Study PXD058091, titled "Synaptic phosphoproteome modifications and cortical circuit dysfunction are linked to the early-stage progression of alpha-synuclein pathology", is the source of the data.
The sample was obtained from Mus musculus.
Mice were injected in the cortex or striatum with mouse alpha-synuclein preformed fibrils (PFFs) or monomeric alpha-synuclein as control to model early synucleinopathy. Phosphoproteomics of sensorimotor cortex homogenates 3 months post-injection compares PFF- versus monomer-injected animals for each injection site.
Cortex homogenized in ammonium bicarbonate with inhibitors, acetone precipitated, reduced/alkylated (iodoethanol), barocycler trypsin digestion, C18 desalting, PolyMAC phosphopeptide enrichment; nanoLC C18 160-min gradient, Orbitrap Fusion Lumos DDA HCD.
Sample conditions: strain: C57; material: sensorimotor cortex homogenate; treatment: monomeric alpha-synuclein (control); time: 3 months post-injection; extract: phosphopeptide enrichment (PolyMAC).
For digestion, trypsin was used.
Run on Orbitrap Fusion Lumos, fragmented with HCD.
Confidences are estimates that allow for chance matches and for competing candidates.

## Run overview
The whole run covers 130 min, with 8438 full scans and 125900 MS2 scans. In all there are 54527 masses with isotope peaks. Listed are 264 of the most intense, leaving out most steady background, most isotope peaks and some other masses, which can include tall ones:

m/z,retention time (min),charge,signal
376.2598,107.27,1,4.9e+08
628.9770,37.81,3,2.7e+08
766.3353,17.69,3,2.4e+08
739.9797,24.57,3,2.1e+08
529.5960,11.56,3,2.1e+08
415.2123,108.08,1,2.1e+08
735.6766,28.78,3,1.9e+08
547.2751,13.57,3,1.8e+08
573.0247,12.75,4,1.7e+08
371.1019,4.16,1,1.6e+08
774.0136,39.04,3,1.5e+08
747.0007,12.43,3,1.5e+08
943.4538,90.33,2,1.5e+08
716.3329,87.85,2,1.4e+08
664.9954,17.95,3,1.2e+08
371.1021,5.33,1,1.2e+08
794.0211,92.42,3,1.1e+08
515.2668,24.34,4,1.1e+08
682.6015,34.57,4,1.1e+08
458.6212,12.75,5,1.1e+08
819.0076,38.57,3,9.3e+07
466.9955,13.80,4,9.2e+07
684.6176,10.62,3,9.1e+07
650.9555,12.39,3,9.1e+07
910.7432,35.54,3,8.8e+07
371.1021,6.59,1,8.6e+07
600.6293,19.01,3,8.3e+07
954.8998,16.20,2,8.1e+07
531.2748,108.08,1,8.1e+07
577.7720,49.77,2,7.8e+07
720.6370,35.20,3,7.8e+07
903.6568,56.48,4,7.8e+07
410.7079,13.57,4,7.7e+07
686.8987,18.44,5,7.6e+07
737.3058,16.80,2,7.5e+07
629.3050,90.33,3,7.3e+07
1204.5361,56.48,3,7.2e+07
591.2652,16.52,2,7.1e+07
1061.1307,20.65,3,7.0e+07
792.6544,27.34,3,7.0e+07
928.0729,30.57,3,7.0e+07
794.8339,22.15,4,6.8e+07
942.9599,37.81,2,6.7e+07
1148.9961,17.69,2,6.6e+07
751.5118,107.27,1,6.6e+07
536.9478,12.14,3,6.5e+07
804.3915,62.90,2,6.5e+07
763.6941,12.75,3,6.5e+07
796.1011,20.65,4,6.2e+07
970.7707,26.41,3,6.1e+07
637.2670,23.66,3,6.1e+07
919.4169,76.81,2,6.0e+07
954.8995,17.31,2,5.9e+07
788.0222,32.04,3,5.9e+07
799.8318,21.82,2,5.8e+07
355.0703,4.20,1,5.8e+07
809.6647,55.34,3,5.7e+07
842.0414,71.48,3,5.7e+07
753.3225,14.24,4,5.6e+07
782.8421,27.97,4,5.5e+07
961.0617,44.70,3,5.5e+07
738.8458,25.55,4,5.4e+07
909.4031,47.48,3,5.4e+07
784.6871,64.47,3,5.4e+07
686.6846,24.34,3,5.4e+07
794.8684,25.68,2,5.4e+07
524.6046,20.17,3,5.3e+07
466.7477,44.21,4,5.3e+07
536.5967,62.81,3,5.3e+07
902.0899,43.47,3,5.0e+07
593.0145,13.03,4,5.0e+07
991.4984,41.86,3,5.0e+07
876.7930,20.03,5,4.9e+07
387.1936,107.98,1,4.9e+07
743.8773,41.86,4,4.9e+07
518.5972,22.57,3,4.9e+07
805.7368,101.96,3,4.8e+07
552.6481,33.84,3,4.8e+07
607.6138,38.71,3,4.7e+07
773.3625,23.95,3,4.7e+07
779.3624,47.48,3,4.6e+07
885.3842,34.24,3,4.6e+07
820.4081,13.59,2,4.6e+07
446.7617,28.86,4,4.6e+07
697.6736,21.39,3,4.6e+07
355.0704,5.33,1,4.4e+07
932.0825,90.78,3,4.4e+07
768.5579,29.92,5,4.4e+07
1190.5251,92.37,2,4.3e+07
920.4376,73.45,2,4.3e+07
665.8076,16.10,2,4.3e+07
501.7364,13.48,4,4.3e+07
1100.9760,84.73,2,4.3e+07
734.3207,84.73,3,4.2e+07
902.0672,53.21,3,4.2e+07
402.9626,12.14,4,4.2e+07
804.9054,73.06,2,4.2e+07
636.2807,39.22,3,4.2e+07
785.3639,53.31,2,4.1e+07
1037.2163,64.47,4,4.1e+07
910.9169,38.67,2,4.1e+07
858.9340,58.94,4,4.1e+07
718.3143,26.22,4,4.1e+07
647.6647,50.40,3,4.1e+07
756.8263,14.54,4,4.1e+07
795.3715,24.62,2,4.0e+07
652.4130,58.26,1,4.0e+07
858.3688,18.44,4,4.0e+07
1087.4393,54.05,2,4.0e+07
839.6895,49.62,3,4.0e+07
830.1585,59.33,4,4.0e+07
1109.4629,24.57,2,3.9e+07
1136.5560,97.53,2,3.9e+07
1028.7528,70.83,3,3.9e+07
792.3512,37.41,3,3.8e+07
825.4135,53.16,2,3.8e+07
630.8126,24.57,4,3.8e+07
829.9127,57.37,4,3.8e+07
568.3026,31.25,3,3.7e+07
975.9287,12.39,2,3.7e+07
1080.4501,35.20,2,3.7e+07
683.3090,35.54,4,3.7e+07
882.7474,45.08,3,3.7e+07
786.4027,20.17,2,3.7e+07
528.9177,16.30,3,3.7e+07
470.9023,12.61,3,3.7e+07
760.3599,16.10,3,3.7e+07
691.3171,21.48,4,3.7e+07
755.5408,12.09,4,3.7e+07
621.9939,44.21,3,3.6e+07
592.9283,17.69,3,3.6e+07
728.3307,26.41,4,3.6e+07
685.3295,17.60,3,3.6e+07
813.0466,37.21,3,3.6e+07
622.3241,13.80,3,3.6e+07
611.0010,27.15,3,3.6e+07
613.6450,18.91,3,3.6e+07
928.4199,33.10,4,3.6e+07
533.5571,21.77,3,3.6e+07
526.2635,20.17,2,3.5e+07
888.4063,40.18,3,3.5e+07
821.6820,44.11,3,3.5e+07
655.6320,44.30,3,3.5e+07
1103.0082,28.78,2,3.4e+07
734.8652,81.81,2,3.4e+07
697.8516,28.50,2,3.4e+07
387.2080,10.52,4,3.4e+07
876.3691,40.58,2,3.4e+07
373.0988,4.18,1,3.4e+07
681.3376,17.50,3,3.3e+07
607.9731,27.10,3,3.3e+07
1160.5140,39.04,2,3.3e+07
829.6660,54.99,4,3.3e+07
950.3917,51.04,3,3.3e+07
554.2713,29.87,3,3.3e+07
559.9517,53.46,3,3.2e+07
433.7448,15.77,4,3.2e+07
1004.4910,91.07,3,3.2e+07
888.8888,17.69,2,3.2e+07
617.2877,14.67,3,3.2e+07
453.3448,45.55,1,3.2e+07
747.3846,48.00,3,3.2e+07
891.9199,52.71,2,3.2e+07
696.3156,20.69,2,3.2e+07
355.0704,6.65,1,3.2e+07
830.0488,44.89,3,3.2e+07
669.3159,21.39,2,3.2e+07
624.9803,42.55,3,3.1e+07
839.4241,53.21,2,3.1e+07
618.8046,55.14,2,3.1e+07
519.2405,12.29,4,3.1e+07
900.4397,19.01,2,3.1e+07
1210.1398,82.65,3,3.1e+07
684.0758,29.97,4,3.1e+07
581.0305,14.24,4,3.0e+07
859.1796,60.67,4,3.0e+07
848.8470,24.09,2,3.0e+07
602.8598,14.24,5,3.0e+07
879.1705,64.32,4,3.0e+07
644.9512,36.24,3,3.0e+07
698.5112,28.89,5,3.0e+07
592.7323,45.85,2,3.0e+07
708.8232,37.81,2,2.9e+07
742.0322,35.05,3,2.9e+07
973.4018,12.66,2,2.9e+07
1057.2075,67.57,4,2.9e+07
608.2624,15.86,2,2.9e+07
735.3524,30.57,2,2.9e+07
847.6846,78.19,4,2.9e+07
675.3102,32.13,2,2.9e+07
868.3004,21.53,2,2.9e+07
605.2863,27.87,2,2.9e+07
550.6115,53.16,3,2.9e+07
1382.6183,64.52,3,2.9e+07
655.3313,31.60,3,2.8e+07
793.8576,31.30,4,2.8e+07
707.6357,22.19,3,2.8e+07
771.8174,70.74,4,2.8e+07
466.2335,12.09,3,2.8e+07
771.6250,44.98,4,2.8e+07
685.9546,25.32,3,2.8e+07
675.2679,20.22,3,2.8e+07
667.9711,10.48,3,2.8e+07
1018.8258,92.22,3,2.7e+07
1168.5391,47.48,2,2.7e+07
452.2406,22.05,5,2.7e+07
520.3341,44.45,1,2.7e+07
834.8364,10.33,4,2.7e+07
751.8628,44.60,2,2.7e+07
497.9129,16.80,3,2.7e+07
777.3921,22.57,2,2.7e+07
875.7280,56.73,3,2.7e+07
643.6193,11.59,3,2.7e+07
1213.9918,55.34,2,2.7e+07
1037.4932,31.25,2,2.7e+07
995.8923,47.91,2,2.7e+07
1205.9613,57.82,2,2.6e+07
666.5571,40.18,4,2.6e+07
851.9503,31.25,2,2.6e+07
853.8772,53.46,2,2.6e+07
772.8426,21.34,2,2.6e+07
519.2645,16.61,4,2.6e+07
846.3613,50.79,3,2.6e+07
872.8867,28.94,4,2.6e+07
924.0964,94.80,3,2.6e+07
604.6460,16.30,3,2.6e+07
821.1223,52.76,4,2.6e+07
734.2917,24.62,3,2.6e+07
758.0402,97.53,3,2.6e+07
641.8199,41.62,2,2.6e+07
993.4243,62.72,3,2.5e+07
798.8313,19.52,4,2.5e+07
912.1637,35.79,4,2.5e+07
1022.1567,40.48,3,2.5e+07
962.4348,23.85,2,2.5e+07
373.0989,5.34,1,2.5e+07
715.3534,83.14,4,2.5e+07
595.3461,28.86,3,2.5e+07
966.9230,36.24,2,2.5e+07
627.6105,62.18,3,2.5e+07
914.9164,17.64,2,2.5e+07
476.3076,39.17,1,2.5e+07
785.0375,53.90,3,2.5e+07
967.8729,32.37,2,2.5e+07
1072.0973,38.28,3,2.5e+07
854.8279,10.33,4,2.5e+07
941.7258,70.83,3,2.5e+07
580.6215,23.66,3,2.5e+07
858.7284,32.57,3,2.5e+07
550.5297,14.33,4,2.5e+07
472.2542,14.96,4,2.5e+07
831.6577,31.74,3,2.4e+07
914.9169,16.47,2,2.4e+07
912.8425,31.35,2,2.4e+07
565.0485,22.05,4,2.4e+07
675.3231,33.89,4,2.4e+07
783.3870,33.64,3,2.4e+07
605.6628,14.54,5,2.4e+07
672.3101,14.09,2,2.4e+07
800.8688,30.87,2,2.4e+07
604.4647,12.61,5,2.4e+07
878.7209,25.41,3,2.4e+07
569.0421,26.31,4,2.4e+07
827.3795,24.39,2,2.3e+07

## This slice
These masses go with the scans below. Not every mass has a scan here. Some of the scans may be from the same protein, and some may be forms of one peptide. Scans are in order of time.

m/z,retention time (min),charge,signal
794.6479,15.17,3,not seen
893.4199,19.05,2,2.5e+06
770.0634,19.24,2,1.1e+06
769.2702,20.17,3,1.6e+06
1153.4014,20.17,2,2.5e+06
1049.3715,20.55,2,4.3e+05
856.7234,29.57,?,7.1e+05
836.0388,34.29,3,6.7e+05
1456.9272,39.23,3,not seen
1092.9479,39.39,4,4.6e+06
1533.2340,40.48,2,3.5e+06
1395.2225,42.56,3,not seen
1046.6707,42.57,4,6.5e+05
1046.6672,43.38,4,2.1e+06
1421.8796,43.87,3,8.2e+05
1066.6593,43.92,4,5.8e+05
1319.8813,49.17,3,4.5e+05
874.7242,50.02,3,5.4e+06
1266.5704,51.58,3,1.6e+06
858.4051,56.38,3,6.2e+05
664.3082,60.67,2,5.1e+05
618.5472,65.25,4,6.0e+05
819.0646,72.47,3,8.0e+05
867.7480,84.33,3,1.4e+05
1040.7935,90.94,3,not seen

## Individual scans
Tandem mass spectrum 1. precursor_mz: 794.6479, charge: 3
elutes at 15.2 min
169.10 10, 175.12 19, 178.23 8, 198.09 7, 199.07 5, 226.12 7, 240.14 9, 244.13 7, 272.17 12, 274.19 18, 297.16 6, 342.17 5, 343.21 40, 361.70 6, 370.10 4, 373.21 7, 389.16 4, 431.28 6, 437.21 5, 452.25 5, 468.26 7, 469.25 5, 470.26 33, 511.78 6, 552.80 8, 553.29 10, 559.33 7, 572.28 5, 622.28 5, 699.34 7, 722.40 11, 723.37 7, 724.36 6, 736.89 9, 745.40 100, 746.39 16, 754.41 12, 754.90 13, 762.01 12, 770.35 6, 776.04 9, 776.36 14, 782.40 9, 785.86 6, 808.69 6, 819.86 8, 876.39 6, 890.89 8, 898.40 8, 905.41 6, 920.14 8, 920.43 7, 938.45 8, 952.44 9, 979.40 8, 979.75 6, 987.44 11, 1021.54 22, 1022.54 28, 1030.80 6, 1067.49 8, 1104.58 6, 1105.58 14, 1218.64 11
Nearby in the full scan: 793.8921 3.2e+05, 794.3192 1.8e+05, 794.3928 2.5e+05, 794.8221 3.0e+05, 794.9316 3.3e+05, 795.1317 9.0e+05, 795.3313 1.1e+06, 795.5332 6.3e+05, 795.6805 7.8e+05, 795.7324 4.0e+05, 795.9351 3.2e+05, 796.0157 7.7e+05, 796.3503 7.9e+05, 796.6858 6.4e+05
Ion assignments:
175.12  y1
431.28  y3
559.33  y4
722.40  y5
361.70  y5²⁺
952.44  y7
1067.49  y8
Leading candidate: KS(ph)LDSDESEDEDDDYQQKR [very low, 35%] or KSLDS(ph)DESEDEDDDYQQKR [very low, 30%] or KSLDSDES(ph)EDEDDDYQQKR [very low, 20%]
Localization is not certain.
Source protein: 28 kDa heat- and acid-stable phosphoprotein (Pdap1, Q3UHX2)

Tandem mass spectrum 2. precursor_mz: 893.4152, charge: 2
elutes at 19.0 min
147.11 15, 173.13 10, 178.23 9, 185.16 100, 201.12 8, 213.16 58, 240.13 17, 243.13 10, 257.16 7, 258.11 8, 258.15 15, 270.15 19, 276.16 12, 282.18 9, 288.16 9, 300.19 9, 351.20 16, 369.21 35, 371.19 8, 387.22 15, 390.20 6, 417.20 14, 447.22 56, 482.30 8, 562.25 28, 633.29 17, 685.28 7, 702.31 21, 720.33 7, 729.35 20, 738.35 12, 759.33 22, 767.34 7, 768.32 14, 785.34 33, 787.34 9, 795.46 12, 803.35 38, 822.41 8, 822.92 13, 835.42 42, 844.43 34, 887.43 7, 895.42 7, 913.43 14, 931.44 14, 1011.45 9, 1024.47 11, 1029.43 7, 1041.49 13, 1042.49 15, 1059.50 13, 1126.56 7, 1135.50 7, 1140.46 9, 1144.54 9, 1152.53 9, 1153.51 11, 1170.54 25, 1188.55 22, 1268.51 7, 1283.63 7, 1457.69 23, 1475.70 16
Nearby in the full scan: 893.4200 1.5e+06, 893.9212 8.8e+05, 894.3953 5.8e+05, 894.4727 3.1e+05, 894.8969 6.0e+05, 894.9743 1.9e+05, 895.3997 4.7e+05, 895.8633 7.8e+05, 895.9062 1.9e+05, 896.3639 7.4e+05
Ion assignments:
147.11  y1
276.16  y2
390.20  y3
447.22  y4
562.25  y5
633.29  y6
1029.43  y9
787.34  y14²⁺
213.16  b2
300.19  b3
387.22  b4
258.15  y2-H2O
702.31  y7-H3PO4
803.35  y8-H3PO4
931.44  y9-H3PO4
1059.50  y10-H3PO4
1140.46  y10-NH3
1188.55  y11-H3PO4
1268.51  y11-H2O
1475.70  y14-H3PO4
738.35  y14-H3PO4²⁺
282.18  b3-H2O
369.21  b4-H2O
482.30  b5-H2O
185.16  a2
844.43  precursor-H3PO4²⁺
173.13  internal IS-CO
201.12  internal IS
243.13  internal IE
257.16  internal QK
270.15  internal ISS-H2O
288.16  internal ISS
371.19  internal IEQ
417.20  internal SSIE
Leading candidate: VISSIEQKTS(ph)ADGNEK [fairly high, 90%] or VISSIEQKT(ph)SADGNEK [very low, 10%]
Localization is not certain.
Source protein: 14-3-3 protein gamma (Ywhag, P61982)

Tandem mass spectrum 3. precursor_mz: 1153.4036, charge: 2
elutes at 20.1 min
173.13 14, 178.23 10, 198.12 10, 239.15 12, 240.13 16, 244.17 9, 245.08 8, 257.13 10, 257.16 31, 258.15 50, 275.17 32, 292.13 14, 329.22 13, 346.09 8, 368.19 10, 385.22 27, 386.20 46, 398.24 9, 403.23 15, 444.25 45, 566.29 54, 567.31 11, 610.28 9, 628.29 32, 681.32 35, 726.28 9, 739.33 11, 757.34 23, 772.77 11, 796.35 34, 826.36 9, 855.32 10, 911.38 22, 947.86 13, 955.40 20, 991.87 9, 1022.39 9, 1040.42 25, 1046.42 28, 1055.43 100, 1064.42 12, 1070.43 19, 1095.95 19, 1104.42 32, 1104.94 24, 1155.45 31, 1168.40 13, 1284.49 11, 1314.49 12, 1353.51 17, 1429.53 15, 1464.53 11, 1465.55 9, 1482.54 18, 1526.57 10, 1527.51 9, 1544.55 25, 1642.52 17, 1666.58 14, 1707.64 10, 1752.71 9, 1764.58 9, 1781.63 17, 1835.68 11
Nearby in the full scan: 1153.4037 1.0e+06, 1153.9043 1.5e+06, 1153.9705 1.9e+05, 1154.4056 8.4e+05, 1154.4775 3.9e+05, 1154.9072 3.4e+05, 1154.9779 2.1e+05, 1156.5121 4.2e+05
Ion assignments:
275.17  y2
403.23  y3
566.29  y4
681.32  y5
796.35  y6
911.38  y7
1040.42  y8
1155.45  y9
1284.49  y10
329.22  b3
444.25  b4
726.28  b6
855.32  b7
257.16  y2-H2O
258.15  y2-NH3
385.22  y3-H2O
386.20  y3-NH3
1353.51  y11-H3PO4
1482.54  y12-H3PO4
1764.58  y14-H3PO4
198.12  b2-H2O
628.29  b6-H3PO4
757.34  b7-H3PO4
1168.40  b10-H3PO4
1527.51  b13-H3PO4
1642.52  b14-H3PO4
1104.42  precursor-H3PO4²⁺
245.08  internal DE
257.13  internal QQ
292.13  internal YQ
346.09  internal DDD
Leading candidate: KSLDS(ph)DES(ph)EDEDDDYQQK [high, 99%]
Source protein: 28 kDa heat- and acid-stable phosphoprotein (Pdap1, Q3UHX2)

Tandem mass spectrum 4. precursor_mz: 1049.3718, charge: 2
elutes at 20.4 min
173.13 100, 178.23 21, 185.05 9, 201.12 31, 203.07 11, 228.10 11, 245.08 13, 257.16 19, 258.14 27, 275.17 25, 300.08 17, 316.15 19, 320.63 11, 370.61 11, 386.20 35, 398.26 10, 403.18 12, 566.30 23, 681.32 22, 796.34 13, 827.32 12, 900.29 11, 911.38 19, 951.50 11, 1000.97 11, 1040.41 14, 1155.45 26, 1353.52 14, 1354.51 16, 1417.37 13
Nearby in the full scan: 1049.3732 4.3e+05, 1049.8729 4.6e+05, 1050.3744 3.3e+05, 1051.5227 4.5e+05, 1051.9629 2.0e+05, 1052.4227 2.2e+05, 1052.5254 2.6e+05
Relative to scan 3, this peptide measures about 208.06 Da lighter. Recurring here: that scan's y2, y4, y5, y6, y7, y8 and y9.
Ion assignments:
275.17  y2
566.30  y4
681.32  y5
796.34  y6
911.38  y7
1040.41  y8
1155.45  y9
201.12  b2
316.15  b3
403.18  b4
257.16  y2-H2O
258.14  y2-NH3
386.20  y3-NH3
1353.52  y11-H3PO4
173.13  a2
185.05  internal DS-H2O
203.07  internal DS
245.08  internal DE
Leading candidate: SLDSDES(ph)EDEDDDYQQK [fairly high, 95%]
Source protein: 28 kDa heat- and acid-stable phosphoprotein (Pdap1, Q3UHX2)

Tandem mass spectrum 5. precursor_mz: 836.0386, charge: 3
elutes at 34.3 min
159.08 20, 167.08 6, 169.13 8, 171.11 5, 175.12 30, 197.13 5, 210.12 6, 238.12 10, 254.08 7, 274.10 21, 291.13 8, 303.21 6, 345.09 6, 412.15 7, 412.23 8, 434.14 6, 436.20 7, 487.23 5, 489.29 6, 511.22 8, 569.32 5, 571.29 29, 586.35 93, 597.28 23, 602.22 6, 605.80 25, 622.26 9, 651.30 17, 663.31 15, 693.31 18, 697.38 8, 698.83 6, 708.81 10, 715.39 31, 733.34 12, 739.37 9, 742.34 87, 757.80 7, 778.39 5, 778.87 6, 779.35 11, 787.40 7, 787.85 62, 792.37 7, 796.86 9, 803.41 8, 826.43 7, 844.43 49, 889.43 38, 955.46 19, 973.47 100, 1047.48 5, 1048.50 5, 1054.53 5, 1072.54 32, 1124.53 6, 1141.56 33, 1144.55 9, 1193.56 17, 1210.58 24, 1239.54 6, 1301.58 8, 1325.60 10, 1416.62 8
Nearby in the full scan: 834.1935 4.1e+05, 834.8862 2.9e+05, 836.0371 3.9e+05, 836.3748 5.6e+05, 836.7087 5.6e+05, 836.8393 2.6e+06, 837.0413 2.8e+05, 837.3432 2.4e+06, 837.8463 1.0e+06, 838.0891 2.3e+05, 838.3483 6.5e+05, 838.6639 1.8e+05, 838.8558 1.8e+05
Ion assignments:
436.20  y4
622.26  y6
693.31  y7
792.37  y8
889.43  y9
1047.48  y11
1144.55  y12
171.11  b2
1193.56  b13-H3PO4
597.28  b13-H3PO4²⁺
Leading candidate: GLEDAPS(ph)PSKGGDAPSAPVAADDSSK [medium, 70%] or GLEDAPSPS(ph)KGGDAPSAPVAADDSSK [very low, 15%]
Localization is not certain.
Source protein: Testis-specific Y-encoded-like protein 4 (Tspyl4, Q8VD63)

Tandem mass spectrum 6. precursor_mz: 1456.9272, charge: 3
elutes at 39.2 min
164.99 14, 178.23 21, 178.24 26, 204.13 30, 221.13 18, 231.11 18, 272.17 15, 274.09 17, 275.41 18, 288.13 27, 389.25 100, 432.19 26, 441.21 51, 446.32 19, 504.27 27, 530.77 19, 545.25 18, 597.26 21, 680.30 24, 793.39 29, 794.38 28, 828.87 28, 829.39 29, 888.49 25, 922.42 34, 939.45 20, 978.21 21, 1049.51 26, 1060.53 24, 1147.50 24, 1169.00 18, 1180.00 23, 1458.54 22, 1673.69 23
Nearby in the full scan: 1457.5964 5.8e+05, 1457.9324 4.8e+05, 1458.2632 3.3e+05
Ion assignments: none made
Leading candidate: unidentified

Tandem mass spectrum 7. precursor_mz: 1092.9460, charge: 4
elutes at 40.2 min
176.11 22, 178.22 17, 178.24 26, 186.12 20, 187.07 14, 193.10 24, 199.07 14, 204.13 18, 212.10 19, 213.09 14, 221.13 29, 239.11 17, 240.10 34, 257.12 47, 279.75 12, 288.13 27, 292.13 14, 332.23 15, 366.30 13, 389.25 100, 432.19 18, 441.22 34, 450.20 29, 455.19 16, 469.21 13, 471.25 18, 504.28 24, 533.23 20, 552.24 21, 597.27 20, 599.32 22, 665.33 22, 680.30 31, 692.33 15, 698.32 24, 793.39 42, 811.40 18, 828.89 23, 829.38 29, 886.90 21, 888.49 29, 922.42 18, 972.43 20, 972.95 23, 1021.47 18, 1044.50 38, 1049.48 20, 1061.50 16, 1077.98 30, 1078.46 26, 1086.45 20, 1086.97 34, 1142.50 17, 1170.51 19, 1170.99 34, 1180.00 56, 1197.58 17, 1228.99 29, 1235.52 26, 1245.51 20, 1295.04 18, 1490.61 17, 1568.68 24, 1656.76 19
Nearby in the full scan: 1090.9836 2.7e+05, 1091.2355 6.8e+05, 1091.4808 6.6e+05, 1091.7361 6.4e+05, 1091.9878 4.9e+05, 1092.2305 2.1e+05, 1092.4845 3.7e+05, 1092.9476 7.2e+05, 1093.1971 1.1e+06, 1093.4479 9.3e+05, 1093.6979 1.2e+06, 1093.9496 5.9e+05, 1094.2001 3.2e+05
Ion assignments: none made
Leading candidate: unknown

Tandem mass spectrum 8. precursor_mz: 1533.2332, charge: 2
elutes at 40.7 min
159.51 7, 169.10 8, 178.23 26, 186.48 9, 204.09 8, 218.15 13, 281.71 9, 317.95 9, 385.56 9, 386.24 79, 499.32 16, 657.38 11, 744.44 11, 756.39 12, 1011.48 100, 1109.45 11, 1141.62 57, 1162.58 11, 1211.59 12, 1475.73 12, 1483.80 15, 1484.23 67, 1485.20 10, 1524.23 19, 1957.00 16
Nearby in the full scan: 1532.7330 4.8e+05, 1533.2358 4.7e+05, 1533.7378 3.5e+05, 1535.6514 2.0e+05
Ion assignments:
218.15  y2
386.24  y4
499.32  y5
657.38  y7
744.44  y8
1141.62  y12
1109.45  b11
1162.58  y24-NH3²⁺
1011.48  b11-H3PO4
1524.23  precursor-NH3²⁺
169.10  internal PA
Leading candidate: S(ph)ATPATDGRATPATEESTVPATQSSALPAAK as its M+1 isotope [very low, 20%] or SATPATDGRAT(ph)PATEESTVPATQSSALPAAK as its M+1 isotope [very low, 20%] or SAT(ph)PATDGRATPATEESTVPATQSSALPAAK as its M+1 isotope [very low, 15%]
Localization is not certain.
Source protein: CaM kinase-like vesicle-associated protein (Camkv, Q3UHL1), if the peptide is right

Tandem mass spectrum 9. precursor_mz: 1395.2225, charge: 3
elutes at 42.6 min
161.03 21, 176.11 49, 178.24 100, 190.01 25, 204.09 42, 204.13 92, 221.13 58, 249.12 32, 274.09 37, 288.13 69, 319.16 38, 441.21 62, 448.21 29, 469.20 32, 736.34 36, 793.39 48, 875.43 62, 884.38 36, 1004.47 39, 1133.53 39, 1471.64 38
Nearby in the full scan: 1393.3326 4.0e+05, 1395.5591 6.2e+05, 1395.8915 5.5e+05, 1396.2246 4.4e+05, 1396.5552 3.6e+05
Ion assignments: none made
Leading candidate: no confident match

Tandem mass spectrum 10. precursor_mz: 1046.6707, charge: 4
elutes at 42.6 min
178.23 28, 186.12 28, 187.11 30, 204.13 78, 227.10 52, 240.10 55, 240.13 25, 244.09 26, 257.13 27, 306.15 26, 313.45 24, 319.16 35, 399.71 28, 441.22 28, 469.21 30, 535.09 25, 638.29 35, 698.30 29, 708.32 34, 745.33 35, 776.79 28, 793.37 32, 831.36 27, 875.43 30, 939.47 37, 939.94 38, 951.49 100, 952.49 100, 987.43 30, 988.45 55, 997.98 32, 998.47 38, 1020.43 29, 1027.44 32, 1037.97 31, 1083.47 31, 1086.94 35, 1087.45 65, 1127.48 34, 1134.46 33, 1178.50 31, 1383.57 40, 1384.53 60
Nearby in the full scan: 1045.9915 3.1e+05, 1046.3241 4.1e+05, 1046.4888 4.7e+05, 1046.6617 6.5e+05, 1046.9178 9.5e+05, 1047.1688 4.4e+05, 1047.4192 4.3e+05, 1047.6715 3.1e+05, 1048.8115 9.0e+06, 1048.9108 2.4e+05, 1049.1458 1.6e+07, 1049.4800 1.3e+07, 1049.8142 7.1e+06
Ion assignments: none made
Leading candidate: unidentified

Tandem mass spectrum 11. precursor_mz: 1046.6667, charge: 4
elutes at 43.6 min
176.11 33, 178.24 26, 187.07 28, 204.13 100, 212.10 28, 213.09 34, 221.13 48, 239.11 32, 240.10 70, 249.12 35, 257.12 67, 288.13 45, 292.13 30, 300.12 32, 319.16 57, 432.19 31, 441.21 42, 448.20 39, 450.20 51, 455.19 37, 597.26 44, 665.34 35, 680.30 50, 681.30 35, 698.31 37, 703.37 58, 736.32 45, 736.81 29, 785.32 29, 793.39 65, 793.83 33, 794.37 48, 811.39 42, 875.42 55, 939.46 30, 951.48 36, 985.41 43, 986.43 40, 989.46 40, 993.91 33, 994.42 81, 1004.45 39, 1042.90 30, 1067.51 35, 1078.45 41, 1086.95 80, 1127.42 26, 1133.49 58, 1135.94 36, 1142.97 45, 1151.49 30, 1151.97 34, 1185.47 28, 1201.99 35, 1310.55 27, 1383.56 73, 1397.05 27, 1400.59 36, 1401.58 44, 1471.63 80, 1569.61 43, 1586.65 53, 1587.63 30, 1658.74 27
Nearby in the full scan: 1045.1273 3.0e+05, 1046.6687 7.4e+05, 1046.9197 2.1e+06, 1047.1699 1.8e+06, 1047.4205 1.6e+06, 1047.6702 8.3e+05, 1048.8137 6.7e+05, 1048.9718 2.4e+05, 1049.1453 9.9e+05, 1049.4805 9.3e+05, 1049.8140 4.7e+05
Ion assignments:
204.13  y2
319.16  y3
448.20  y4
703.37  y6
875.42  y8
1004.45  y9
1133.49  y10
249.12  b2
597.26  b5
698.31  b6
811.39  b7
939.46  b8
1067.51  b9
1569.61  y14-H3PO4
785.32  y14-H3PO4²⁺
1042.90  y20-H3PO4²⁺
1135.94  y22-H3PO4²⁺
288.13  b3-H2O
680.30  b6-H2O
681.30  b6-NH3
793.39  b7-H2O
794.37  b7-NH3
221.13  a2
450.20  internal TGYQ
Leading candidate: FTGYQTIQQQSSSETEGEGGNTADAS(ph)S(ph)EEEGDRVEDGK [medium, 65%] or FTGYQTIQQQSSSETEGEGGNT(ph)ADAS(ph)SEEEGDRVEDGK [very low, 15%] or FTGYQTIQQQSSSETEGEGGNT(ph)ADASS(ph)EEEGDRVEDGK [very low, 5%]
Localization is not certain.
Source protein: Hepatoma-derived growth factor-related protein 3 (Hdgfl3, Q9JMG7)

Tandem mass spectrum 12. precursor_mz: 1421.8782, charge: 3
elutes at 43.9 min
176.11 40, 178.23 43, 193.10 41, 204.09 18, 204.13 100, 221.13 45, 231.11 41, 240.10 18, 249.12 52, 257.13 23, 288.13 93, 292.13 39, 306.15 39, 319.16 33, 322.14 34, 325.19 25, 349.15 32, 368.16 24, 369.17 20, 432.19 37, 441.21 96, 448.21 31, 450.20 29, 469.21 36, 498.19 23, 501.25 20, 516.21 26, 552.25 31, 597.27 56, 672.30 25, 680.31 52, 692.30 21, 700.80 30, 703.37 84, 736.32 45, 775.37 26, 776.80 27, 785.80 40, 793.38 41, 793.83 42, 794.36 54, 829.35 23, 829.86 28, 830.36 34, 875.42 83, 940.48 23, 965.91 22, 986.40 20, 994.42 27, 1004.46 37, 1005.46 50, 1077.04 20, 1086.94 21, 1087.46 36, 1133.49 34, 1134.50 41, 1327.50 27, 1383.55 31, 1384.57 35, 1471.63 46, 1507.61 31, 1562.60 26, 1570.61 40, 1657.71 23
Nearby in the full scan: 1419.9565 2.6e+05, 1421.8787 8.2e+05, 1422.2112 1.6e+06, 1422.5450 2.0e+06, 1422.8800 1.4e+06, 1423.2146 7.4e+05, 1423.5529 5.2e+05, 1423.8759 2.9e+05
Ion assignments: none made
Leading candidate: unknown

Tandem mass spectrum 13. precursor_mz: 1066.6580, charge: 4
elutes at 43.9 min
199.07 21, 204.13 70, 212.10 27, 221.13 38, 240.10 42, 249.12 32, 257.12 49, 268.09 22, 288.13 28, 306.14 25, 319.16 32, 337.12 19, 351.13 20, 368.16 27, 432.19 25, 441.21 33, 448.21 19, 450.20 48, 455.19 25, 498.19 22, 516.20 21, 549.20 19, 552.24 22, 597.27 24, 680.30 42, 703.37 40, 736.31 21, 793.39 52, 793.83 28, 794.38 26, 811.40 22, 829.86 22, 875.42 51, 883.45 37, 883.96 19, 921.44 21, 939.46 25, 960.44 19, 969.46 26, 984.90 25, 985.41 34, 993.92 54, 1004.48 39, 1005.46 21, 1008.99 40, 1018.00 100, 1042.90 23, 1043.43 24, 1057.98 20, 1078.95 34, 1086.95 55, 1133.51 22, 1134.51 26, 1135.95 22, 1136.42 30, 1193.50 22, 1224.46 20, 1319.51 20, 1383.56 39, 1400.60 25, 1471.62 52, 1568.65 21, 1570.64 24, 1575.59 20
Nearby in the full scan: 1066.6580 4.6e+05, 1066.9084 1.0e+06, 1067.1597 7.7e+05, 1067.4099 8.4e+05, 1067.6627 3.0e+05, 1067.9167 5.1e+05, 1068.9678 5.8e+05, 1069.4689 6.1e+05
Ion assignments:
204.13  y2
319.16  y3
448.21  y4
703.37  y6
875.42  y8
1004.48  y9
1133.51  y10
249.12  b2
306.14  b3
597.27  b5
811.40  b7
939.46  b8
1042.90  y20-H3PO4²⁺
1135.95  y22-H3PO4²⁺
288.13  b3-H2O
680.30  b6-H2O
793.39  b7-H2O
794.38  b7-NH3
921.44  b8-H2O
221.13  a2
450.20  internal TGYQ
1134.51  y10 M+1
Leading candidate: FTGYQTIQQQS(ph)SSETEGEGGNT(ph)ADAS(ph)SEEEGDRVEDGK [very low, 10%] or FTGYQTIQQQS(ph)SSETEGEGGNTADAS(ph)S(ph)EEEGDRVEDGK [very low, 10%] or FTGYQTIQQQSS(ph)SETEGEGGNT(ph)ADAS(ph)SEEEGDRVEDGK [very low, 10%] or FTGYQTIQQQSSS(ph)ETEGEGGNT(ph)ADAS(ph)SEEEGDRVEDGK [very low, 5%]
Localization is not certain.
Source protein: Hepatoma-derived growth factor-related protein 3 (Hdgfl3, Q9JMG7), if the peptide is right

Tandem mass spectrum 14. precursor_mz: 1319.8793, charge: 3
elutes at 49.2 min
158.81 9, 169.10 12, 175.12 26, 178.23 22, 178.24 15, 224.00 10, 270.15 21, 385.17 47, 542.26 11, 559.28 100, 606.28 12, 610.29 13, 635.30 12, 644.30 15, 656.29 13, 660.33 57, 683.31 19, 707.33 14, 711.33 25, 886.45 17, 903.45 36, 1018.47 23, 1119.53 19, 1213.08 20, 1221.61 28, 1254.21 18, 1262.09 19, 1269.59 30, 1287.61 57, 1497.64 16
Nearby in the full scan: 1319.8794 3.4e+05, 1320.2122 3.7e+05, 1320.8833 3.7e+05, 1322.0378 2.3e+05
Ion assignments:
175.12  y1
559.28  y5
660.33  y6
903.45  y9
1018.47  y10
1119.53  y11
1287.61  y13
542.26  y5-NH3
1269.59  y13-H2O
683.31  b8-H2O
169.10  internal PA
270.15  internal ATP
385.17  internal PATD
Leading candidate: SATPATDGS(ph)AT(ph)PATDGSVTPATDGSIT(ph)PATDGSVTPATDR [very low, 10%] or SATPATDGSAT(ph)PAT(ph)DGSVTPATDGSIT(ph)PATDGSVTPATDR [very low, 10%] or SAT(ph)PATDGS(ph)AT(ph)PATDGSVTPATDGSITPATDGSVTPATDR [very low, 5%] or SAT(ph)PATDGSAT(ph)PAT(ph)DGSVTPATDGSITPATDGSVTPATDR [very low, 5%]
Localization is not certain.
Source protein: CaM kinase-like vesicle-associated protein (Camkv, Q3UHL1), if the peptide is right

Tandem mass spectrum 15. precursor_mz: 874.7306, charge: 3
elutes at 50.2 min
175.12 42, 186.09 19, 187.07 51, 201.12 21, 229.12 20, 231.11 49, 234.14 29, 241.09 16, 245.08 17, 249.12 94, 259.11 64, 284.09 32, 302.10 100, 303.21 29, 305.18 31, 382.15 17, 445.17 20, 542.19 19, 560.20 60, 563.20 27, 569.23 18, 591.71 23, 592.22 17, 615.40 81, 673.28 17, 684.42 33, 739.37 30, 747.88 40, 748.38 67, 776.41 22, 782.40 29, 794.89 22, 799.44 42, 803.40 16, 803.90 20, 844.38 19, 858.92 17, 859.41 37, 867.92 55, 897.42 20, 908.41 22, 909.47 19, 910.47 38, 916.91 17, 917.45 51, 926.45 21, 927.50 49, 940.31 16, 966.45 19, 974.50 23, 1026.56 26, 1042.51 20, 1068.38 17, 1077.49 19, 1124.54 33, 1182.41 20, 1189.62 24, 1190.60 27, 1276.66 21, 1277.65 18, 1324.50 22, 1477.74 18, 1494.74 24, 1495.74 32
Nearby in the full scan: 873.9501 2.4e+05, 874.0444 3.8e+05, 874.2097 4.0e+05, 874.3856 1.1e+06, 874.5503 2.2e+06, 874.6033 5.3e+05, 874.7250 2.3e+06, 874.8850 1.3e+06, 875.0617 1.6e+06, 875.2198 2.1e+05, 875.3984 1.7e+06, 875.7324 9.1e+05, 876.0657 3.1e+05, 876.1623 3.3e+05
Ion assignments:
175.12  y1
303.21  y2
615.40  y5
782.40  y6
897.42  y7
1124.54  y9
916.91  y15²⁺
966.45  y16²⁺
684.42  y6-H3PO4
799.44  y7-H3PO4
927.50  y8-H3PO4
1026.56  y9-H3PO4
1189.62  y10-H3PO4
1276.66  y11-H3PO4
1477.74  y13-H3PO4
739.37  y13-H3PO4²⁺
803.40  y14-H3PO4²⁺
867.92  y15-H3PO4²⁺
908.41  y15-NH3²⁺
917.45  y16-H3PO4²⁺
259.11  b2-H2O
445.17  b4-H2O
560.20  b5-H2O
673.28  b6-H2O
249.12  a2
187.07  internal GE
201.12  internal DL-CO
229.12  internal DL
245.08  internal ED
284.09  internal GED-H2O
302.10  internal GED
803.90  y14-H3PO4²⁺ M+1
Leading candidate: EFGEDLVEQNSSYVQDS(ph)PSKKR [high, 98%]
Source protein: mRNA cap guanine-N(7) methyltransferase (Rnmt, Q9D0L8)

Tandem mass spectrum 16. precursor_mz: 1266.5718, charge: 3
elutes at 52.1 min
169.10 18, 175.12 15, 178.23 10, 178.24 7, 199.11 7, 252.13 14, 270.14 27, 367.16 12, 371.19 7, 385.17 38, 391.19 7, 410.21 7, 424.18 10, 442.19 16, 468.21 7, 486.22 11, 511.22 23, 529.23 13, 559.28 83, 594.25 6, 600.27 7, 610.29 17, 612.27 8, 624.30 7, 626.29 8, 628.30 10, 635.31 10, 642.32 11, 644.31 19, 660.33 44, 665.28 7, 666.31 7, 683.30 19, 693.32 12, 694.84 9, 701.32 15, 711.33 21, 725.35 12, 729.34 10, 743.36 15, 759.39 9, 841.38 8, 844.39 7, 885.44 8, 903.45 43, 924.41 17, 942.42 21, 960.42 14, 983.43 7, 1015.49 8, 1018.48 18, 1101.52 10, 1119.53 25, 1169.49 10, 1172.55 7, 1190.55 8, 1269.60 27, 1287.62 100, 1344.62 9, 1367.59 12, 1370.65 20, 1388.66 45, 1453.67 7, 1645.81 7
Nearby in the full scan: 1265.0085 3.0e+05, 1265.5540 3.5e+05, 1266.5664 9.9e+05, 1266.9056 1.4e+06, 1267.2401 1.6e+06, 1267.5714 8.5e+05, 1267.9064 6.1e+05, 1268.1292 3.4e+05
Ion assignments:
175.12  y1
391.19  y3
559.28  y5
660.33  y6
759.39  y7
903.45  y9
1018.48  y10
1119.53  y11
1190.55  y12
1287.62  y13
644.31  y13²⁺
1388.66  y14
694.84  y14²⁺
1645.81  y17
1015.49  y21²⁺
701.32  b8
960.42  b11
642.32  y6-H2O
371.19  y7-H2O²⁺
885.44  y9-H2O
1101.52  y11-H2O
1172.55  y12-H2O
1269.60  y13-H2O
635.31  y13-H2O²⁺
1370.65  y14-H2O
410.21  b5-H2O
683.30  b8-H2O
841.38  b10-H2O
942.42  b11-H2O
169.10  internal PA
199.11  internal TP
252.13  internal ATP-H2O
270.14  internal ATP
385.17  internal PATD
442.19  internal PATDG
529.23  internal PATDGS
Leading candidate: SATPATDGSATPATDGSVT(ph)PATDGSITPATDGSVTPATDR [low, 45%] or SATPATDGSATPATDGS(ph)VTPATDGSITPATDGSVTPATDR [very low, 20%] or SATPATDGSATPAT(ph)DGSVTPATDGSITPATDGSVTPATDR [very low, 15%]
Localization is not certain.
Source protein: CaM kinase-like vesicle-associated protein (Camkv, Q3UHL1)

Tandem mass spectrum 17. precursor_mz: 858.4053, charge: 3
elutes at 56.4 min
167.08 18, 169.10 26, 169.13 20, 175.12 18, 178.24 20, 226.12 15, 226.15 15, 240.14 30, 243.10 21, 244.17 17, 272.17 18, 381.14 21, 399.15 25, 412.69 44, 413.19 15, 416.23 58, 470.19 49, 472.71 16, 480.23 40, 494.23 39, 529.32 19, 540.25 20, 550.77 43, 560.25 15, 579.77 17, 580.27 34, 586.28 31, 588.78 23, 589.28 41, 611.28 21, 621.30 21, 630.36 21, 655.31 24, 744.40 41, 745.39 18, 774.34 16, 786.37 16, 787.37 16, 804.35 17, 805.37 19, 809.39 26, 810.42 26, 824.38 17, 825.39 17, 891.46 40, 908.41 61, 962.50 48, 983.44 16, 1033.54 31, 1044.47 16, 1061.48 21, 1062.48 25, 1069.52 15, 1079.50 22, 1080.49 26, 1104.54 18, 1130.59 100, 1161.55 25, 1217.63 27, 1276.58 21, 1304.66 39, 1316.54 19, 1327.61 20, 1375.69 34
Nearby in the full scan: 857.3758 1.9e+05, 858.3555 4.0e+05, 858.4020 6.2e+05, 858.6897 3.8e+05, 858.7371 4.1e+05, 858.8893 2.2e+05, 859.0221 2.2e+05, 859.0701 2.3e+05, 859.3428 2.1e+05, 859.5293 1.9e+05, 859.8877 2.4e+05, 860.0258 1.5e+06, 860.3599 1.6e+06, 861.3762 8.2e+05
Ion assignments:
175.12  y1
416.23  y4
529.32  y5
630.36  y6
744.40  y7
891.46  y8
962.50  y9
1033.54  y10
1130.59  y11
1217.63  y12
1304.66  y13
1375.69  y14
1079.50  b20²⁺
824.38  b8-H3PO4
412.69  b8-H3PO4²⁺
494.23  b9-H3PO4²⁺
550.77  b10-H3PO4²⁺
586.28  b11-H3PO4²⁺
240.14  internal PAA
Leading candidate: ASPQHS(ph)PHYLASSPAAFNTLPSGR [low, 60%] or AS(ph)PQHSPHYLASSPAAFNTLPSGR [very low, 35%]
Localization is not certain.
Source protein: Nuclear pore membrane glycoprotein 210 (Nup210, Q9QY81)

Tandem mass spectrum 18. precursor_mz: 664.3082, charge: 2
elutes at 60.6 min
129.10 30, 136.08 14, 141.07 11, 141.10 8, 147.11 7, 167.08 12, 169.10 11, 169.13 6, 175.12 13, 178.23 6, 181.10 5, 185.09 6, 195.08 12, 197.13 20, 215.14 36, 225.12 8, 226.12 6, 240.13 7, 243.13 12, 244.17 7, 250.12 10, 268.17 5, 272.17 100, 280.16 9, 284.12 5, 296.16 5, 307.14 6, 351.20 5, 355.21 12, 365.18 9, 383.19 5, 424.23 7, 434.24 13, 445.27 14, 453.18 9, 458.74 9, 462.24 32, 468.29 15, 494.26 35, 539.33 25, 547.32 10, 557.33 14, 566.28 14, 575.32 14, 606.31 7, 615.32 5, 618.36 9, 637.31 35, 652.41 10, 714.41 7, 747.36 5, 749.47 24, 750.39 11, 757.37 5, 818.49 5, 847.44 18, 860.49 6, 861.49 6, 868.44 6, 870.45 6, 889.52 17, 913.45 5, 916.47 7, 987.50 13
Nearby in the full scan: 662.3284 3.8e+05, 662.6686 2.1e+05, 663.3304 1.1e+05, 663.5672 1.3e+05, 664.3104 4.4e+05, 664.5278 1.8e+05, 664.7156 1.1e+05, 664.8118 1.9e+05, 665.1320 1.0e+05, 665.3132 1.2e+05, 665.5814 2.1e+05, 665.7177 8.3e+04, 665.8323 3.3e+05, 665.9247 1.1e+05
Ion assignments:
175.12  y1
272.17  y2
453.18  y3
637.31  y5
750.39  y6
847.44  y7
424.23  y7²⁺
243.13  b2
355.21  y3-H3PO4
468.29  y4-H3PO4
539.33  y5-H3PO4
749.47  y7-H3PO4
916.47  y8-H3PO4
458.74  y8-H3PO4²⁺
987.50  y9-H3PO4
494.26  y9-H3PO4²⁺
225.12  b2-H2O
296.16  b3-H2O
383.19  b4-H3PO4
215.14  a2
615.32  precursor-H3PO4²⁺
Leading candidate: ELAS(ph)PLALT(ph)PR [high, 99%]
Source protein: Nuclear pore membrane glycoprotein 210 (Nup210, Q9QY81)

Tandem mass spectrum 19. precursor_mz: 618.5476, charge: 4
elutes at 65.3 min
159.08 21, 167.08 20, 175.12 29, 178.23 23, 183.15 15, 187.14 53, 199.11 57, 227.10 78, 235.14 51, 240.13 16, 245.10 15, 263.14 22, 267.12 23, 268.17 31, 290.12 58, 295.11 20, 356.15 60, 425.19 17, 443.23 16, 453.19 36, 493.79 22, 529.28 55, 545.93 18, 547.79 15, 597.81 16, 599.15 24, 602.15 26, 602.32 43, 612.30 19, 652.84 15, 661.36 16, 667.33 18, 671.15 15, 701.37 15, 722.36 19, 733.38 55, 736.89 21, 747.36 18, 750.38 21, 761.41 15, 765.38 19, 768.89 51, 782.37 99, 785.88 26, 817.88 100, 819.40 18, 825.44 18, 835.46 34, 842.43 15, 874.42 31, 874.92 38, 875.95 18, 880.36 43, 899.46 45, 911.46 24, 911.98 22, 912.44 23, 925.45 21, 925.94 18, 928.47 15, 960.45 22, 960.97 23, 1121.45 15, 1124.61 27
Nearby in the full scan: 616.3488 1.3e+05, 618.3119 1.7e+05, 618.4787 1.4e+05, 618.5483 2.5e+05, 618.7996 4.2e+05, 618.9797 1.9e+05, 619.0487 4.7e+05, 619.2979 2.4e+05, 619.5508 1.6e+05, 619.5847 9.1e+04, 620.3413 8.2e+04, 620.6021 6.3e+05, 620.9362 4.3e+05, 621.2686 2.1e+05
Ion assignments:
175.12  y1
899.46  y7
1124.61  y9
782.37  y13²⁺
817.88  y14²⁺
874.42  y15²⁺
159.08  b2
290.12  b3
835.46  y7-CH4SO
733.38  y13-H3PO4²⁺
768.89  y14-H3PO4²⁺
785.88  y14-CH4SO²⁺
825.44  y15-H3PO4²⁺
842.43  y15-CH4SO²⁺
874.92  y15²⁺ M+1
Leading candidate: TGMYVATLAGSQS(ph)PKPLM(ox)VHMR [medium, 75%] or TGMYVATLAGSQS(ph)PKPLMVHM(ox)R [very low, 15%] or TGMYVATLAGS(ph)QSPKPLM(ox)VHMR [very low, 5%]
Localization is not certain.
Source protein: Sodium-dependent proline transporter (Slc6a7, Q6PGE7)

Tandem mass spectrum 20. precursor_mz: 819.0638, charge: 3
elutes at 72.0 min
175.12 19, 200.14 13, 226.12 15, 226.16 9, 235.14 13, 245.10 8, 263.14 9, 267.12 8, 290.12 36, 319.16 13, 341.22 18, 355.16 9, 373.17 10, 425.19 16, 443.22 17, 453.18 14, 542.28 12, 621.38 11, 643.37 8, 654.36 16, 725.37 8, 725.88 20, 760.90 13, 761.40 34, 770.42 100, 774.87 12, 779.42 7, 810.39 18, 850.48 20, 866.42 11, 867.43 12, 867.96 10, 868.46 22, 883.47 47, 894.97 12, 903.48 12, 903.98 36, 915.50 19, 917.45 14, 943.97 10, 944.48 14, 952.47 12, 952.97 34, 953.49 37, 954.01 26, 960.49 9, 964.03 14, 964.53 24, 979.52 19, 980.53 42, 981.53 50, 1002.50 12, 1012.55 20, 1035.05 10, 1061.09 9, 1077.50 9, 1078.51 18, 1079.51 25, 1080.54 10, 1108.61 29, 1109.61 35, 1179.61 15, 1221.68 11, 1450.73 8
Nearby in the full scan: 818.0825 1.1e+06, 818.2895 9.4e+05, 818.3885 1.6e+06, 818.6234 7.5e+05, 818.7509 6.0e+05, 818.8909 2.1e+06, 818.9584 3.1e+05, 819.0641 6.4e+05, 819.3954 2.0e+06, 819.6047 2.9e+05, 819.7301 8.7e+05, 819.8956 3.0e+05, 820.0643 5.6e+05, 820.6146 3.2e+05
Ion assignments:
175.12  y1
443.22  y3
883.47  y7
1108.61  y9
866.42  y15²⁺
952.47  y17²⁺
290.12  b3
453.18  b4
263.14  y4-NH3²⁺
725.37  y13-H3PO4²⁺
760.90  y14-H3PO4²⁺
867.96  y16-H3PO4²⁺
903.48  y17-H3PO4²⁺
425.19  a4
1109.61  y9 M+1
Leading candidate: TGMYVATLAGSQS(ph)PKPLMVHMR [fairly high, 85%] or TGMYVATLAGS(ph)QSPKPLMVHMR [very low, 15%]
Localization is not certain.
Source protein: Sodium-dependent proline transporter (Slc6a7, Q6PGE7)

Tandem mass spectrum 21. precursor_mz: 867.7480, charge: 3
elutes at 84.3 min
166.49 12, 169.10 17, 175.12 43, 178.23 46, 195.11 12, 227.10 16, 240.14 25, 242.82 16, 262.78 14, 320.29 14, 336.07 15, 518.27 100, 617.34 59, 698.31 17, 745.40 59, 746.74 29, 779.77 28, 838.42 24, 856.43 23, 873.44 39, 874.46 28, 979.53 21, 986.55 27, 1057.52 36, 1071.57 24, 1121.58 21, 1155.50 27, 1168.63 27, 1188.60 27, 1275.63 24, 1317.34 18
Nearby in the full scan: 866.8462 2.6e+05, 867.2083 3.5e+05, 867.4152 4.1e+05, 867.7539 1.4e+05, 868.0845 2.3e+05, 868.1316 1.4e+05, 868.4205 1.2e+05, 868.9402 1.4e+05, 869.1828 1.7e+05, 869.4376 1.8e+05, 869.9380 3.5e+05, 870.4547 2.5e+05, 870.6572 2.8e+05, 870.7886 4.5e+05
Ion assignments:
175.12  y1
518.27  y6
617.34  y7
745.40  y8
873.44  y9
986.55  y10
1188.60  y12
1275.63  y13
1155.50  b9
856.43  y9-NH3
1057.52  b9-H3PO4
698.31  b12-NH3²⁺
Leading candidate: TC(cam)FS(ph)PNRVIGLSSDLQQVGGASAR as its M+1 isotope [medium, 80%] or T(ph)C(cam)FSPNRVIGLSSDLQQVGGASAR as its M+1 isotope [very low, 10%]
Localization is not certain.
Source protein: Eukaryotic translation initiation factor 3 subunit F (Eif3f, Q9DCH4)

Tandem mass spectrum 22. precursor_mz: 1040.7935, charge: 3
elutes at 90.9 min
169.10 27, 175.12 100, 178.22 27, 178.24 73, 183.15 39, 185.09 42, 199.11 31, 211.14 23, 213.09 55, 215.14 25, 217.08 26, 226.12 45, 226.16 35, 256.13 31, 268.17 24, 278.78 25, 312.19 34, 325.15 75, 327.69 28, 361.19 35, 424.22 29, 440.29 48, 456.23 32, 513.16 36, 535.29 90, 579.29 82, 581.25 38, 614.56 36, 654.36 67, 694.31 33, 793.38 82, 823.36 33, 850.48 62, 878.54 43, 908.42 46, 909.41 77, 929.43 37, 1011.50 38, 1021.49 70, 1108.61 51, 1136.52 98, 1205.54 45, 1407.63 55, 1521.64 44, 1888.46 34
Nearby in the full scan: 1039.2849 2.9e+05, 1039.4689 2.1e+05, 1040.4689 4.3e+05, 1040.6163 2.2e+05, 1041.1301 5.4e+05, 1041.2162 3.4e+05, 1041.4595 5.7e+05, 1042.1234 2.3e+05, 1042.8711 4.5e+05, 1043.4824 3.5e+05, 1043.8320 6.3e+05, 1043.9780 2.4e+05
Ion assignments:
175.12  y1
361.19  y3
579.29  y5
694.31  y6
793.38  y7
908.42  y8
1021.49  y9
1136.52  y10
1407.63  y13
226.16  b2
440.29  b4
878.54  b8
1108.61  b10-H3PO4
312.19  internal PIT
Leading candidate: KPITPDLLM(ox)T(ph)PS(ph)DQGDVDLDVDFAADR [high, 98%]
Source protein: Sodium-dependent proline transporter (Slc6a7, Q6PGE7)

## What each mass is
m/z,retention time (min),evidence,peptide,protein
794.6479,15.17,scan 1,KS(ph)LDSDESEDEDDDYQQKR (site uncertain),Pdap1
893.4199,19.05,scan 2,VISSIEQKTS(ph)ADGNEK (site uncertain),Ywhag
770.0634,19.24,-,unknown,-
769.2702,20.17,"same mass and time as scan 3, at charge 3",KSLDS(ph)DES(ph)EDEDDDYQQK,Pdap1
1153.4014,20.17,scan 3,KSLDS(ph)DES(ph)EDEDDDYQQK,Pdap1
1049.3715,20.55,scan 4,SLDSDES(ph)EDEDDDYQQK,Pdap1
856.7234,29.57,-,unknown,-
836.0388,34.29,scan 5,GLEDAPS(ph)PSKGGDAPSAPVAADDSSK (site uncertain),Tspyl4
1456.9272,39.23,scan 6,unknown,-
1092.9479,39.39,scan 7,unknown,-
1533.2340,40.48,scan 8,S(ph)ATPATDGRATPATEESTVPATQSSALPAAK as its M+1 isotope (only a guess),"Camkv, if the peptide is right"
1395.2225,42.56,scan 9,unknown,-
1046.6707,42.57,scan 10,unknown,-
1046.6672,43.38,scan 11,FTGYQTIQQQSSSETEGEGGNTADAS(ph)S(ph)EEEGDRVEDGK (site uncertain),Hdgfl3
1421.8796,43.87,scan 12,unknown,-
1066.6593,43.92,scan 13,FTGYQTIQQQS(ph)SSETEGEGGNT(ph)ADAS(ph)SEEEGDRVEDGK (only a guess),"Hdgfl3, if the peptide is right"
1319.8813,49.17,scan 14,SATPATDGS(ph)AT(ph)PATDGSVTPATDGSIT(ph)PATDGSVTPATDR (only a guess),"Camkv, if the peptide is right"
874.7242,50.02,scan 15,EFGEDLVEQNSSYVQDS(ph)PSKKR,Rnmt
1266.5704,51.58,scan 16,SATPATDGSATPATDGSVT(ph)PATDGSITPATDGSVTPATDR (site uncertain),Camkv
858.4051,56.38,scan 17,ASPQHS(ph)PHYLASSPAAFNTLPSGR (site uncertain),Nup210
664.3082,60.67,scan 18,ELAS(ph)PLALT(ph)PR,Nup210
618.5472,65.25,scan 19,TGMYVATLAGSQS(ph)PKPLM(ox)VHMR (site uncertain),Slc6a7
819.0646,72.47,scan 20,TGMYVATLAGSQS(ph)PKPLMVHMR (site uncertain),Slc6a7
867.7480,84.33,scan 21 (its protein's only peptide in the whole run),TC(cam)FS(ph)PNRVIGLSSDLQQVGGASAR as its M+1 isotope (site uncertain),Eif3f (rests on one peptide)
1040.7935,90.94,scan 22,KPITPDLLM(ox)T(ph)PS(ph)DQGDVDLDVDFAADR,Slc6a7

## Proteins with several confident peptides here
- Scans 1, 3 and 4: 3 peptides of 28 kDa heat- and acid-stable phosphoprotein (Pdap1, Q3UHX2). These scans cover residues 56-74 of its 181 residues.
- Scans 17 and 18: 2 peptides of Nuclear pore membrane glycoprotein 210 (Nup210, Q9QY81). These scans cover residues 1836-1870 of its 1886 residues.
- Scans 19, 20 and 22: 2 peptides of Sodium-dependent proline transporter (Slc6a7, Q6PGE7). These scans cover residues 11-37 and 588-609 of its 637 residues.